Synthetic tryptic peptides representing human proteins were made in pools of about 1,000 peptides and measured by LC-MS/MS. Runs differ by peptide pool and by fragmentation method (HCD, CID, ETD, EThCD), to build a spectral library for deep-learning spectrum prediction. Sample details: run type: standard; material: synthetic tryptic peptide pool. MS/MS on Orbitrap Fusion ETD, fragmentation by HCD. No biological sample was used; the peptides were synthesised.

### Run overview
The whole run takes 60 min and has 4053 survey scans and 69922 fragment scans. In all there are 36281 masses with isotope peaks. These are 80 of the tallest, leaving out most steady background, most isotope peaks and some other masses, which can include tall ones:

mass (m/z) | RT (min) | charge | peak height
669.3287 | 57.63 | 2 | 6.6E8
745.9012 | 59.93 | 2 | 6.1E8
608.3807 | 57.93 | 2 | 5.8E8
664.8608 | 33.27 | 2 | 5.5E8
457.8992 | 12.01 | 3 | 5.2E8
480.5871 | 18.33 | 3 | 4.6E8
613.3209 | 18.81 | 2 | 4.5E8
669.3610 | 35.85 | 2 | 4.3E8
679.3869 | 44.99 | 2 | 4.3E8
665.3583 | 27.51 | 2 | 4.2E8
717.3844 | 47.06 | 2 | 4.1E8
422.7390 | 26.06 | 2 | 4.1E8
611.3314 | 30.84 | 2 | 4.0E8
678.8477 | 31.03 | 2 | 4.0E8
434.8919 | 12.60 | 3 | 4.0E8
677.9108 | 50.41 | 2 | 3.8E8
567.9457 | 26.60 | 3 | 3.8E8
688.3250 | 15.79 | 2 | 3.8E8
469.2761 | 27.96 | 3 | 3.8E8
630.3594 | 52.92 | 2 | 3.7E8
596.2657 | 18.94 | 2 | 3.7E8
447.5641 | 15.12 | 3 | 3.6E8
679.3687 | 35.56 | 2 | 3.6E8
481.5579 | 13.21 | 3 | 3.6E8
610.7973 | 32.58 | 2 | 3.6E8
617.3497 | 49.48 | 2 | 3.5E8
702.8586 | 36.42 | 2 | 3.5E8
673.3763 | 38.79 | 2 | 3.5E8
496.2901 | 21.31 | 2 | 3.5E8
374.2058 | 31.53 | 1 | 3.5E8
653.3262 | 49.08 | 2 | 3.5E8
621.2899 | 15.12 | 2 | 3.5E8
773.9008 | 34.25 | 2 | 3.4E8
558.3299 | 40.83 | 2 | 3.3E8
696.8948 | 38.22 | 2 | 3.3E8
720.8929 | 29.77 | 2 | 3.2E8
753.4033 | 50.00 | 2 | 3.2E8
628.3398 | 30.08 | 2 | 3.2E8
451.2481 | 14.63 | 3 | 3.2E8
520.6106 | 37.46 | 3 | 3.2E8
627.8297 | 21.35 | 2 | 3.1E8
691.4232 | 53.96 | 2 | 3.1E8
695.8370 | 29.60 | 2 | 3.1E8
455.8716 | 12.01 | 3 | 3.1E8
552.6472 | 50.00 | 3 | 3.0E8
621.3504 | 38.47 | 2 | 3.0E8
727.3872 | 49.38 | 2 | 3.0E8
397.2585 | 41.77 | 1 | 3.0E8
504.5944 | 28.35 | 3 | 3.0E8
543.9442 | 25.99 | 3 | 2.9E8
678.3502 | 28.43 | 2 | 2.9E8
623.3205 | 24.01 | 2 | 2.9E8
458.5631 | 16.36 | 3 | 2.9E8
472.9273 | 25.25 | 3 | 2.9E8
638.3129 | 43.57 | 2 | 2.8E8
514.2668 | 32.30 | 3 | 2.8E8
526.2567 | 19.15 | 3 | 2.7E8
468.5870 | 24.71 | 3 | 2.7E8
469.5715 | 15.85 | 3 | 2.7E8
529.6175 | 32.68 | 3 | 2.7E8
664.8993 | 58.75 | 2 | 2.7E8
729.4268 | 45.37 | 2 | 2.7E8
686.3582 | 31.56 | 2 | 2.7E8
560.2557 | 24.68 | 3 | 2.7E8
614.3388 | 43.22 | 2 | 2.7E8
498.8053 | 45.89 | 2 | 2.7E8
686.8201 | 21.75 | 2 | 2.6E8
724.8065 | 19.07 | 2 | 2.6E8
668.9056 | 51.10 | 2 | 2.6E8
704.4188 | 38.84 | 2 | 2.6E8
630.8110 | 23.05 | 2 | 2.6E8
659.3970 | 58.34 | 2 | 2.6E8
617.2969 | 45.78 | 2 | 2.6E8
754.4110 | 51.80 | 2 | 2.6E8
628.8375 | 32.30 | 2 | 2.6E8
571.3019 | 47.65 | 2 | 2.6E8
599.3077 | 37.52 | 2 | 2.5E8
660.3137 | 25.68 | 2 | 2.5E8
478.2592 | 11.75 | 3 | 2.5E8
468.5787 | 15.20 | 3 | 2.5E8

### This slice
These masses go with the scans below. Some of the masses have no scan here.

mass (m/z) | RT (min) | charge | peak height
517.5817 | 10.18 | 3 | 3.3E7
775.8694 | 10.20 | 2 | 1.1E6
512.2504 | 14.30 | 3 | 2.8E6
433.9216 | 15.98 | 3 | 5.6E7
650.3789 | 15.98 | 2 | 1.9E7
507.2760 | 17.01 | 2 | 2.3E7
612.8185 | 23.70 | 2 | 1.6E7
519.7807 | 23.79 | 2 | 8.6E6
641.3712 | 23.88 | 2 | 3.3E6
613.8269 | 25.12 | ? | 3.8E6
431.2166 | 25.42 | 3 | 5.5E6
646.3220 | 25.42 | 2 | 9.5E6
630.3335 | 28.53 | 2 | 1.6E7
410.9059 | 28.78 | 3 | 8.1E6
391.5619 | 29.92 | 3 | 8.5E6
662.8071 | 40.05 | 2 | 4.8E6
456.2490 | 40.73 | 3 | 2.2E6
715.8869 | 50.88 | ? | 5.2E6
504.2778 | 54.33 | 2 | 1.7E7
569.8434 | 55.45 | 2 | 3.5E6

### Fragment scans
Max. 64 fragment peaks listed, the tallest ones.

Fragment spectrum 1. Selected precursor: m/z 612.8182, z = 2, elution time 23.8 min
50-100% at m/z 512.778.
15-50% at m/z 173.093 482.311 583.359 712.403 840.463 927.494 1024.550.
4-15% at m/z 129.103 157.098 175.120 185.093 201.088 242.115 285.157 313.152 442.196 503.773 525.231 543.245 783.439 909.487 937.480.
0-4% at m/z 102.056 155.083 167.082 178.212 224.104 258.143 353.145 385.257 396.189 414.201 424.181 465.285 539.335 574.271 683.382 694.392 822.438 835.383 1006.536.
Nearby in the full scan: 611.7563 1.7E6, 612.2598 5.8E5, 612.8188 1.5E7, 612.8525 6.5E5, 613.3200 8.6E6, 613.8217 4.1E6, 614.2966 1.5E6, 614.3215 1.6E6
Interpreted peaks:
  102.056 imm. E
  157.098 PS-28 internal
  167.082 PS-18 internal
  173.093 a2
  185.093 PS internal
  201.088 b2
  224.104 PSG-18 internal
  242.115 PSG internal
  313.152 PSGA internal
  414.201 a5
  424.181 b5-18
  442.196 b5
  465.285 y4-17
  482.311 y4
  503.773 y10-18^2+
  512.778 y10^2+
  543.245 PSGAET internal
  583.359 y5
  694.392 y6-18
  712.403 y6
  783.439 y7
  840.463 y8
  909.487 y9-18
  927.494 y9
  1006.536 y10-18
  1024.550 y10
Best match: AEPSGAETRPPI (prob. 0.98)

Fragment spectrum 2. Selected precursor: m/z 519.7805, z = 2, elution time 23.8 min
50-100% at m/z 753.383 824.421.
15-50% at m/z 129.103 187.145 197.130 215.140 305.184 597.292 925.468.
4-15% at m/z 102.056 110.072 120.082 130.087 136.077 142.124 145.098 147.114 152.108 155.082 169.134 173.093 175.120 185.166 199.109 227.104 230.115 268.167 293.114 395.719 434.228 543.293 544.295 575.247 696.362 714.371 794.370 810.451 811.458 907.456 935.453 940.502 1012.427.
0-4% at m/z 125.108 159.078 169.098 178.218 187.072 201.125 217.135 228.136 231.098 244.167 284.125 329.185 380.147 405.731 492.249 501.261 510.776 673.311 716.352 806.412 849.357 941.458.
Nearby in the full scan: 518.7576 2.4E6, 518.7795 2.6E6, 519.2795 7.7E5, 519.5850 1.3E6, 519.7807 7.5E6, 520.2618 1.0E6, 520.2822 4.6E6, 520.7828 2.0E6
Interpreted peaks:
  102.056 imm. E
  129.103 y1-18
  130.087 y1-17
  136.077 imm. Y
  145.098 TA-28 internal
  147.114 y1
  155.082 TA-18 internal
  159.078 SA internal
  173.093 TA internal
  187.145 a2
  197.130 b2-18
  201.125 y2-17
  215.140 b2
  228.136 AGV internal
  230.115 TAG internal
  268.167 b3-18
  293.114 YE internal
  305.184 y3
  329.185 TAGV internal
  380.147 YES internal
  434.228 y4
  510.776 prec-18^2+
  597.292 y5
  696.362 y6
  753.383 y7
  806.412 y8-18
  824.421 y8
  907.456 y9-18
  925.468 y9
Best match: LTAGVYESAK (prob. 0.99)

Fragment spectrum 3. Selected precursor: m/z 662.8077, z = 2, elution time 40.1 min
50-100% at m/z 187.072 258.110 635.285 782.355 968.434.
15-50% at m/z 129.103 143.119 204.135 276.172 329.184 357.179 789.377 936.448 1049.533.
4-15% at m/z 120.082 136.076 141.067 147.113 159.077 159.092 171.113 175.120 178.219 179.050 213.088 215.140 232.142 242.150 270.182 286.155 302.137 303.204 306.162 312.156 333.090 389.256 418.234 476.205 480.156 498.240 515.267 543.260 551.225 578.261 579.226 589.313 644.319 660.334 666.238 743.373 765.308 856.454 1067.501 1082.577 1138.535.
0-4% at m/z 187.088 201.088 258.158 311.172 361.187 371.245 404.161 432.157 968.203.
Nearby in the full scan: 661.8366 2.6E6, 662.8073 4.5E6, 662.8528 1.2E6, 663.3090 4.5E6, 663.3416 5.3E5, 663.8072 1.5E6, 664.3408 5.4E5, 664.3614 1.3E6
Interpreted peaks:
  120.082 imm. F
  129.103 y1-18
  143.119 AV-28 internal
  147.113 y1
  159.077 a2
  159.092 imm. W
  171.113 AV internal
  187.072 b2
  201.088 EA internal
  204.135 y2
  258.110 b3
  258.158 VW-28 internal
  286.155 VW internal
  303.204 y3
  329.184 a4
  333.090 GC(cam)D internal
  357.179 b4
  418.234 y4
  432.157 GC(cam)DV internal
  476.205 y8-17^2+
  480.156 FGC(cam)D internal
  515.267 a5
  543.260 b5
  578.261 y5
  635.285 y6
  782.355 y7
  968.434 y8
  1067.501 y9
  1138.535 y10
Best match: GEAVWFGC(cam)DVGK (prob. 0.99)

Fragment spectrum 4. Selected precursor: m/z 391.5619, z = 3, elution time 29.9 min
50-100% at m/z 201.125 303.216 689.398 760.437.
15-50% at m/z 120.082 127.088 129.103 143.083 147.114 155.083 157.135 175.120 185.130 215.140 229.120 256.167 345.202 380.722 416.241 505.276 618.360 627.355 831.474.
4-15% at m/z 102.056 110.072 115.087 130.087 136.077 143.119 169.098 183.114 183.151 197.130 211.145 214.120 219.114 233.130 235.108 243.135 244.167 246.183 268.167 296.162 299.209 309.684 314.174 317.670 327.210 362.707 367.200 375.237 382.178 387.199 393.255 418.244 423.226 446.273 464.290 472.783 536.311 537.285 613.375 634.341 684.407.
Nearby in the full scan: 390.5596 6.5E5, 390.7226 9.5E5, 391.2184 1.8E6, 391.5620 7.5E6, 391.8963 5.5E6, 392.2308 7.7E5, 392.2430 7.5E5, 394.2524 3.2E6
Interpreted peaks:
  102.056 imm. E
  115.087 AA-28 internal
  143.083 AA internal
  157.135 LA-28 internal
  175.120 y1
  185.130 LA internal
  201.125 a2
  214.120 AAA internal
  215.140 EL-28 internal
  229.120 b2
  243.135 EL internal
  256.167 LAA internal
  296.162 ELA-18 internal
  303.216 y2
  309.684 y5^2+
  314.174 ELA internal
  327.210 LAAA internal
  345.202 y6^2+
  380.722 y7^2+
  416.241 y8^2+
  418.244 y3
  472.783 y9^2+
  505.276 y4
  618.360 y5
  689.398 y6
  760.437 y7
  831.474 y8
Best match: VELAAALSDKR (prob. 0.99)

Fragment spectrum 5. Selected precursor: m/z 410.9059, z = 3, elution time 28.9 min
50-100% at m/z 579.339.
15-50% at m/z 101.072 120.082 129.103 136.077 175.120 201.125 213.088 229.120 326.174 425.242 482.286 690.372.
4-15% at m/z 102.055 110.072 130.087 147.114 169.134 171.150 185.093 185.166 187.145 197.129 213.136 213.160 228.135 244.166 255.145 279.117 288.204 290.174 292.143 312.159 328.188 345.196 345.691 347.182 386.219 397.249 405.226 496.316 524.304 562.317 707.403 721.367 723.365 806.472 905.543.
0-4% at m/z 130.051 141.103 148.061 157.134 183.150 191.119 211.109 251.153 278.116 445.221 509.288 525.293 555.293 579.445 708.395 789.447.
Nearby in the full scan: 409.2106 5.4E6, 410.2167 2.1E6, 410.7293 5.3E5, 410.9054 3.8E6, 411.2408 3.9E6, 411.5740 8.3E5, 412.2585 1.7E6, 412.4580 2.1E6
Interpreted peaks:
  101.072 imm. Q
  110.072 imm. H
  175.120 y1
  185.093 a2
  185.166 IV-28 internal
  201.125 DI-28 internal
  213.088 b2
  213.136 y3^2+
  213.160 IV internal
  228.135 VQ internal
  229.120 DI internal
  251.153 HI internal
  288.204 y2
  290.174 y5^2+
  292.143 PGH internal
  326.174 b3
  328.188 DIV internal
  345.691 y6-17^2+
  397.249 a4
  405.226 prec-17^3+
  425.242 b4
  482.286 y4
  562.317 y5-17
  579.339 y5
  690.372 y6-17
  707.403 y6
  708.395 y6 iso1
  789.447 y7-17
  905.543 y8
Best match: PDIVVQPGHIR (prob. 0.99)

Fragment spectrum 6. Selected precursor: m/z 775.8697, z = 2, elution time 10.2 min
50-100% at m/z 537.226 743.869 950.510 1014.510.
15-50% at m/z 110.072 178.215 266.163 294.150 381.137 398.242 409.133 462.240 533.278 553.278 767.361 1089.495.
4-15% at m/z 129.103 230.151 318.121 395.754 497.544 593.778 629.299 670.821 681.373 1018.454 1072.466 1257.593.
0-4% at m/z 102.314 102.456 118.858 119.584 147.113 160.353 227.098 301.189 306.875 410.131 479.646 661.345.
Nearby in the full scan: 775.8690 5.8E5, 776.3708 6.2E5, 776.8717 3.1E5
Interpreted peaks:
  110.072 imm. H
  129.103 y1-18
  147.113 y1
  230.151 y2-64
  266.163 HK internal
  294.150 y2
  301.189 y3-64
  381.137 a3
  398.242 y4-64
  409.133 b3
  410.131 b3 iso1
  462.240 y4
  533.278 y5
  537.226 b4
  553.278 PQQQA internal
  593.778 b10^2+
  629.299 b11^2+
  743.869 prec-64^2+
  767.361 prec-17^2+
  950.510 y9-64
  1014.510 y9
  1018.454 b8
  1072.466 b9-17
  1089.495 b9
  1257.593 b11
Best match: (pyro)-QC(cam)HKPQQQAPAM(ox)K (prob. 0.99)

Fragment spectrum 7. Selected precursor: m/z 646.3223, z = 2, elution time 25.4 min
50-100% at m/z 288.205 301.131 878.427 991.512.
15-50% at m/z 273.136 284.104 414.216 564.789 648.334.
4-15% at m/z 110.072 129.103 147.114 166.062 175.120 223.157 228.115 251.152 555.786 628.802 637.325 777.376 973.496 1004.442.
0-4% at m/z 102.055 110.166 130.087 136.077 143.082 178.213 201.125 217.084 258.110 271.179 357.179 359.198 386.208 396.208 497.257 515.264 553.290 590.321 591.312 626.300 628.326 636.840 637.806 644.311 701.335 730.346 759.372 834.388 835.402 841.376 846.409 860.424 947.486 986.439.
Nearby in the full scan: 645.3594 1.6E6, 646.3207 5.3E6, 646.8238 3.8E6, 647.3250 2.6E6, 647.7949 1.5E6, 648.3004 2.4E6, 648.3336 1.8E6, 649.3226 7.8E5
Interpreted peaks:
  102.055 imm. E
  110.072 imm. H
  136.077 imm. Y
  175.120 y1
  217.084 TD internal
  223.157 HL-28 internal
  251.152 HL internal
  271.179 y2-17
  273.136 a2
  288.205 y2
  301.131 b2
  396.208 b3-18
  414.216 b3
  497.257 b4-18
  515.264 b4
  555.786 y10-18^2+
  564.789 y10^2+
  591.312 y5
  626.300 b5-18
  637.806 prec-17^2+
  644.311 b5
  648.334 y6
  701.335 b6
  759.372 y7-18
  777.376 y7
  860.424 y8-18
  878.427 y8
  973.496 y9-18
  991.512 y9
  1004.442 b9
Best match: YHLTEGSTDLR (prob. 0.99)

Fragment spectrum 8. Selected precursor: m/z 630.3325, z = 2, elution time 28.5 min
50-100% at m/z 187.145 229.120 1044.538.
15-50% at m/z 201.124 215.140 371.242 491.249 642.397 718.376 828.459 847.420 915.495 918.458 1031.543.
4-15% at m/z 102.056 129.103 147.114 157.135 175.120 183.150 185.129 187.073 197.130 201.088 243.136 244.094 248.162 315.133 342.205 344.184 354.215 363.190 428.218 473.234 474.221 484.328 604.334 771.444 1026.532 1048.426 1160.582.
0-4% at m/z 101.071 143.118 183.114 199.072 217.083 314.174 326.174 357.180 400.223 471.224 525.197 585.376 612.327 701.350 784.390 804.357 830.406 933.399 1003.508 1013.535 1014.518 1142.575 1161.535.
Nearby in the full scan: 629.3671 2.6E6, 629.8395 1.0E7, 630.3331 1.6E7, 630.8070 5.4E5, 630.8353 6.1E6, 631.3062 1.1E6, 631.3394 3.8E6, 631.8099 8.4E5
Interpreted peaks:
  101.071 imm. Q
  102.056 a1
  129.103 y1-18
  147.114 y1
  157.135 LA-28 internal
  185.129 LA internal
  199.072 DT-18 internal
  201.088 AE internal
  201.124 a2
  217.083 DT internal
  229.120 b2
  244.094 EN internal
  248.162 y2
  314.174 LAE internal
  315.133 AEN internal
  342.205 b3
  357.180 ENI internal
  363.190 y3
  428.218 LAEN internal
  471.224 NIQD internal
  473.234 y4-18
  474.221 y4-17
  491.249 y4
  604.334 y5
  701.350 y6-17
  718.376 y6
  847.420 y7
  918.458 y8
  1013.535 y9-18
  1014.518 y9-17
  1031.543 y9
Best match: EVLAENIQDTK (prob. 0.70); else VELAENIQDTK (prob. 0.30)
The peaks leave doubt about the order of one residue pair.

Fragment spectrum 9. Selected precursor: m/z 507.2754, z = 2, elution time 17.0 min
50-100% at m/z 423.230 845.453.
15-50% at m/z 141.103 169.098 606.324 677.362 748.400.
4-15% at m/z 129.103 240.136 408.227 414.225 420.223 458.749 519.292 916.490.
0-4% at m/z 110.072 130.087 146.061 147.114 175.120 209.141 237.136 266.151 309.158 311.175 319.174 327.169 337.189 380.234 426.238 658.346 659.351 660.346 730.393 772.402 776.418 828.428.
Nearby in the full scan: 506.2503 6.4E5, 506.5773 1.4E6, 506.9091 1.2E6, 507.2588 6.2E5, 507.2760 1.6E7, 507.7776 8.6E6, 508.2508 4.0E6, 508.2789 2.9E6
Interpreted peaks:
  141.103 a2
  169.098 b2
  175.120 y1
  240.136 APA internal
  266.151 b3
  311.175 APAA internal
  319.174 y3
  327.169 PAAS internal
  337.189 b4
  380.234 a5
  408.227 b5
  414.225 y9-18^2+
  420.223 y4
  423.230 y9^2+
  426.238 PAASV internal
  458.749 y10^2+
  519.292 y5
  606.324 y6
  659.351 y7-18
  677.362 y7
  730.393 y8-18
  748.400 y8
  828.428 y9-17
  845.453 y9
  916.490 y10
Best match: PAPAASVTGSR (prob. 0.99)

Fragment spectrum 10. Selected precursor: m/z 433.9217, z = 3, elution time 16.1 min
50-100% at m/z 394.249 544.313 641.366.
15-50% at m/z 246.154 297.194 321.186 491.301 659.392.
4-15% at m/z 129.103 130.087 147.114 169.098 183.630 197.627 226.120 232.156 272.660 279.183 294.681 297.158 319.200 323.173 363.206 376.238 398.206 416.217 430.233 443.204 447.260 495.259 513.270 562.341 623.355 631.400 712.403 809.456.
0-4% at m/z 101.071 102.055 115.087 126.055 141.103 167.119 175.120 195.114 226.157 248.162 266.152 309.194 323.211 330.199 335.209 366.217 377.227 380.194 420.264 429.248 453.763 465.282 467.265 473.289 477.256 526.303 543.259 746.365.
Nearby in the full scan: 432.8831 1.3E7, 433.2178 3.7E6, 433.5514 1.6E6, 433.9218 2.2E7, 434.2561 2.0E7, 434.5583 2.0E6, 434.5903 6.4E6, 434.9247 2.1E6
Interpreted peaks:
  101.071 imm. Q
  129.103 y1-18
  130.087 y1-17
  141.103 PA-28 internal
  147.114 y1
  167.119 PP-28 internal
  169.098 PA internal
  195.114 PP internal
  197.627 b4^2+
  226.120 PQ internal
  226.157 b2
  246.154 b5^2+
  248.162 y2
  266.152 PAP internal
  272.660 y5^2+
  279.183 b3-18
  294.681 b6^2+
  297.158 PQA internal
  297.194 b3
  319.200 y3
  321.186 y6^2+
  323.173 PPQ internal
  330.199 b7^2+
  363.206 PAPP internal
  376.238 b4-18
  394.249 b4
  398.206 PQAT internal
  429.248 y4-18
  430.233 y4-17
  447.260 y4
  453.763 y9^2+
  473.289 b5-18
  491.301 b5
  495.259 PPQAT internal
  526.303 y5-18
  544.313 y5
  623.355 y6-18
  631.400 a7
  641.366 y6
  659.392 b7
  712.403 y7
  809.456 y8
Best match: KPAPPPAPPQATK (prob. 0.99)

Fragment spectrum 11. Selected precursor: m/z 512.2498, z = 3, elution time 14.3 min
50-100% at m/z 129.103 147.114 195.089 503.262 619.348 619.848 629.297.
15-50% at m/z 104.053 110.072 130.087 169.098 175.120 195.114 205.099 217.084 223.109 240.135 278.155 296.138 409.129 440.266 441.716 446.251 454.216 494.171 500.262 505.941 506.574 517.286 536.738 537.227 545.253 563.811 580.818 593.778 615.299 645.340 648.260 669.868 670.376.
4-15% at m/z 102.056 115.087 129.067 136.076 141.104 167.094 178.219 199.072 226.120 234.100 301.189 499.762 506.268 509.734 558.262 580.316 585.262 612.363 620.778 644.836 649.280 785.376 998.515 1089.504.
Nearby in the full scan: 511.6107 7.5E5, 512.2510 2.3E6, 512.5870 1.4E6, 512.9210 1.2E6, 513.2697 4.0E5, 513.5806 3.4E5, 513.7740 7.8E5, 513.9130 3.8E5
Compared with scan 6, this peptide measures about 16.00 Da lighter. Recurring here: that scan's b3, b4, b9, b10^2+, b11^2+ and y1. Shifted by that mass: that scan's y2 to 278.155, y4 to 446.251, y5 to 517.286, y9 to 998.515.
Interpreted peaks:
  104.053 imm. M
  110.072 imm. H
  129.103 y1-18
  130.087 y1-17
  147.114 y1
  240.135 APA internal
  278.155 y2
  409.129 b3
  446.251 y4
  499.762 y9^2+
  500.262 y5-17
  506.574 prec-17^3+
  509.734 b8^2+
  517.286 y5
  536.738 b9-17^2+
  537.227 b4
  545.253 b9^2+
  563.811 y10^2+
  585.262 b10-17^2+
  593.778 b10^2+
  620.778 b11-17^2+
  629.297 b11^2+
  645.340 y6
  998.515 y9
  1089.504 b9
Best match: (pyro)-QC(cam)HKPQQQAPAMK (prob. 0.99)

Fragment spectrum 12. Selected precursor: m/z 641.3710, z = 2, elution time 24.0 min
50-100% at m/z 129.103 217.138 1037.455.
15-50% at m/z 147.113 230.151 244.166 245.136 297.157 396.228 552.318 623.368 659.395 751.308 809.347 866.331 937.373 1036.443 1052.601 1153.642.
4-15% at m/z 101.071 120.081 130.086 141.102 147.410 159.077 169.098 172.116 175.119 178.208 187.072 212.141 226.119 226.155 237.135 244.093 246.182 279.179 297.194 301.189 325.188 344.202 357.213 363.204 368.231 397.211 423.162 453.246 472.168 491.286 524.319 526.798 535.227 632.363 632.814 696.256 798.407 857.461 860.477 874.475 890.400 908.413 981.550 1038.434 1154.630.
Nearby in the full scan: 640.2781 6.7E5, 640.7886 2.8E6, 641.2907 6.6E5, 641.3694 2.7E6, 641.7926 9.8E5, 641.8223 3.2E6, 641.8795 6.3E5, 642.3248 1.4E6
Relative to scan 10, this peptide measures about 18.02 Da lighter. The peaks in common include scan 10's b2, b3, b7 and y1. Moved by the same mass: that scan's y2 to 230.151, y3 to 301.189.
Interpreted peaks:
  101.071 imm. Q
  129.103 y1-18
  130.086 y1-17
  147.113 y1
  212.141 y2-18
  226.155 b2
  230.151 y2
  279.179 b3-18
  297.157 PQA internal
  297.194 b3
  301.189 y3
  363.204 PAPP internal
  396.228 y8^2+
  491.286 b5
  526.798 b11^2+
  623.368 y6
  632.363 prec-18^2+
  659.395 b7
  981.550 b10
  1052.601 b11
  1153.642 y12
  1154.630 y12 iso1
Best match: KPAPPPAPPQAT(-h2o)K (prob. 0.90)

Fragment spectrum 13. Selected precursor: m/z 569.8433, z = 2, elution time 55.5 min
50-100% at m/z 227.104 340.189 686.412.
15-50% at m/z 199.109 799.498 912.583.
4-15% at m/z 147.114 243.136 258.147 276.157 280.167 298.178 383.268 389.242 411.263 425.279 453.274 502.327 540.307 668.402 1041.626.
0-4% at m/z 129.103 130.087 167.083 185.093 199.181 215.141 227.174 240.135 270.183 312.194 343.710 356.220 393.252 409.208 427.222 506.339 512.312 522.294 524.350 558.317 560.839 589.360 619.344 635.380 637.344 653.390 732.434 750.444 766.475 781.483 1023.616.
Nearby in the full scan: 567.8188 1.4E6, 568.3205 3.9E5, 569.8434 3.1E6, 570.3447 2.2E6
Interpreted peaks:
  129.103 y1-18
  130.087 y1-17
  147.114 y1
  167.083 PS-18 internal
  185.093 PS internal
  199.109 a2
  199.181 LI-28 internal
  215.141 EL-28 internal
  227.104 b2
  227.174 LI internal
  243.136 EL internal
  258.147 y2-18
  276.157 y2
  280.167 IPS-18 internal
  298.178 IPS internal
  312.194 a3
  340.189 b3
  343.710 y6^2+
  356.220 ELI internal
  389.242 y3
  411.263 LIPS internal
  425.279 a4
  453.274 b4
  502.327 y4
  512.312 y9-18^2+
  540.307 PSILE internal
  560.839 prec-18^2+
  589.360 y5
  619.344 b6-18
  668.402 y6-18
  686.412 y6
  732.434 b7-18
  750.444 b7
  781.483 y7-18
  799.498 y7
  912.583 y8
  1023.616 y9-18
  1041.626 y9
Best match: PELIPSILEK (prob. 0.99)

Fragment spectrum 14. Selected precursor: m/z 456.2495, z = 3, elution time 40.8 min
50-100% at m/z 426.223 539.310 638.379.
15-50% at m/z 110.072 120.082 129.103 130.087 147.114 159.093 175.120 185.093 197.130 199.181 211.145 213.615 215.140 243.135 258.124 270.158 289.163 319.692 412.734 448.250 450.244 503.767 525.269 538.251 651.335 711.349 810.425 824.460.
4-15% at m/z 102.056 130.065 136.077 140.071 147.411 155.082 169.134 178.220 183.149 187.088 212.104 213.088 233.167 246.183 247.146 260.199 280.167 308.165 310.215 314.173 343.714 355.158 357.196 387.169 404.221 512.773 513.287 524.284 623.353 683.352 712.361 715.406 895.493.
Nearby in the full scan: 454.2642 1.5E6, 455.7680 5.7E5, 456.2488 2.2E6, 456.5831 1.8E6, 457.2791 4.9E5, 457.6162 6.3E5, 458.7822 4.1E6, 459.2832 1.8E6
Interpreted peaks:
  102.056 imm. E
  110.072 imm. H
  159.093 imm. W
  175.120 y1
  197.130 TL-18 internal
  212.104 b2-18
  213.088 b2-17
  213.615 y4^2+
  215.140 TL internal
  243.135 LE internal
  258.124 AW internal
  270.158 y5^2+
  289.163 y3
  314.173 LEA internal
  319.692 y6^2+
  357.196 AWV internal
  387.169 EAW internal
  404.221 y7-17^2+
  412.734 y7^2+
  426.223 y4
  448.250 y8^2+
  450.244 prec-18^3+
  503.767 y9-18^2+
  512.773 y9^2+
  525.269 b5-18
  539.310 y5
  638.379 y6
  711.349 b6-18
  712.361 b6-18 iso1
  810.425 b7-18
  824.460 y7
  895.493 y8
Best match: QTLEAWVIHGGR (prob. 0.99)

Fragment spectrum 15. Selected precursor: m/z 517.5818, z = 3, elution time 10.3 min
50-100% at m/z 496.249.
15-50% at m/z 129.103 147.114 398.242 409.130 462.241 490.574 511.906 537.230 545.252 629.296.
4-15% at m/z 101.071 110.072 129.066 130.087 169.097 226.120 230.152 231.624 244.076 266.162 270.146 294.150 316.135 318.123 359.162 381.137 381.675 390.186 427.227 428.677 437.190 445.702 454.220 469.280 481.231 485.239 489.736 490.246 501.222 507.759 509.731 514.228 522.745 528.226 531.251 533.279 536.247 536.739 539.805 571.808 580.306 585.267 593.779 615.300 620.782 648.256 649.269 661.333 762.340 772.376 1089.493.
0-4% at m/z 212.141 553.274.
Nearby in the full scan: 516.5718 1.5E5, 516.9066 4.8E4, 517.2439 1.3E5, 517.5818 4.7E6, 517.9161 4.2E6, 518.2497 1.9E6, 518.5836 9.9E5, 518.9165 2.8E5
The same neutral mass as scan 6, in a different charge state and at about the same time. The peaks in common include scan 6's b4, b9, b10^2+, b11^2+, y1, y2, y4 and y5.
Interpreted peaks:
  101.071 imm. Q
  110.072 imm. H
  129.103 y1-18
  130.087 y1-17
  147.114 y1
  169.097 AP internal
  226.120 PQ internal
  230.152 y2-64
  231.624 y4^2+
  244.076 a2
  266.162 HK internal
  294.150 y2
  316.135 PAM(ox) internal
  381.137 a3
  381.675 b6^2+
  398.242 y4-64
  409.130 b3
  427.227 y11^3+
  437.190 b7-17^2+
  445.702 b7^2+
  462.241 y4
  469.280 y5-64
  496.249 prec-64^3+
  501.222 b8-17^2+
  507.759 y9^2+
  509.731 b8^2+
  511.906 prec-17^3+
  533.279 y5
  536.247 b9-18^2+
  536.739 b9-17^2+
  537.230 b4
  539.805 y10-64^2+
  545.252 b9^2+
  553.274 PQQQA internal
  571.808 y10^2+
  585.267 b10-17^2+
  593.779 b10^2+
  620.782 b11-17^2+
  629.296 b11^2+
  661.333 y6
  762.340 b6
  772.376 y7-17
  1089.493 b9
Best match: (pyro)-QC(cam)HKPQQQAPAM(ox)K (prob. 0.99)

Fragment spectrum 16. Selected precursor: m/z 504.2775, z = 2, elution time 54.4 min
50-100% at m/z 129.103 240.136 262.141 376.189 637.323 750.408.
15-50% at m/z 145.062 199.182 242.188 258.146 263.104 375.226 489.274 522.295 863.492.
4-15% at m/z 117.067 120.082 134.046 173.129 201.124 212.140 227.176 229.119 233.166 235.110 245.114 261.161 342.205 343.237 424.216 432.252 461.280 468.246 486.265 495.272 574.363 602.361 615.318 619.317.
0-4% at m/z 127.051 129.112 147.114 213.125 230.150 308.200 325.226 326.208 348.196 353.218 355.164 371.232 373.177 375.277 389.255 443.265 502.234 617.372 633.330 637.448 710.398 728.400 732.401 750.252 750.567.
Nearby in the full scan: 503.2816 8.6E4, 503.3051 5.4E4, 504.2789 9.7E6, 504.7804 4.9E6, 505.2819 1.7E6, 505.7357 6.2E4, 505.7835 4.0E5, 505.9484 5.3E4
Interpreted peaks:
  117.067 a2
  120.082 imm. F
  127.051 b2-18
  134.046 y1
  145.062 b2
  173.129 SL-28 internal
  199.182 LL-28 internal
  201.124 SL internal
  227.176 LL internal
  229.119 LD internal
  230.150 a3
  233.166 FL-28 internal
  235.110 DF-28 internal
  240.136 b3-18
  242.188 LK internal
  245.114 y2-17
  258.146 b3
  261.161 FL internal
  262.141 y2
  263.104 DF internal
  342.205 LLD internal
  343.237 a4
  353.218 b4-18
  371.232 b4
  375.226 y3
  376.189 LDF internal
  389.255 FLK internal
  432.252 y7^2+
  468.246 b5-18
  489.274 LLDF internal
  495.272 prec-18^2+
  522.295 y4
  615.318 b6-18
  619.317 y5-18
  633.330 b6
  637.323 y5
  728.400 b7-18
  732.401 y6-18
  750.408 y6
  863.492 y7
Best match: GSLLDFLKD (prob. 0.99)

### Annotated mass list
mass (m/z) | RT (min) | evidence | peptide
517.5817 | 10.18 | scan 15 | (pyro)-QC(cam)HKPQQQAPAM(ox)K
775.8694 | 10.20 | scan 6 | (pyro)-QC(cam)HKPQQQAPAM(ox)K
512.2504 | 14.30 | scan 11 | (pyro)-QC(cam)HKPQQQAPAMK
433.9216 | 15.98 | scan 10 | KPAPPPAPPQATK
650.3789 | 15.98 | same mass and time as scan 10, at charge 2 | KPAPPPAPPQATK
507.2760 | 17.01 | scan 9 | PAPAASVTGSR
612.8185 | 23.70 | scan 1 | AEPSGAETRPPI
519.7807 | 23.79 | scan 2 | LTAGVYESAK
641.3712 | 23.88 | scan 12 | KPAPPPAPPQAT(-h2o)K
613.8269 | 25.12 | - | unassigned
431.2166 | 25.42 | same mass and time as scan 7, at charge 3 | YHLTEGSTDLR
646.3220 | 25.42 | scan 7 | YHLTEGSTDLR
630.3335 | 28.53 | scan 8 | EVLAENIQDTK (uncertain)
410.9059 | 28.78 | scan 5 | PDIVVQPGHIR
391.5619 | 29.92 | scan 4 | VELAAALSDKR
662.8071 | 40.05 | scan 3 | GEAVWFGC(cam)DVGK
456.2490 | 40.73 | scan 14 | QTLEAWVIHGGR
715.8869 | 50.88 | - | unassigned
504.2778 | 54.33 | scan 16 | GSLLDFLKD
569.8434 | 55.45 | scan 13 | PELIPSILEK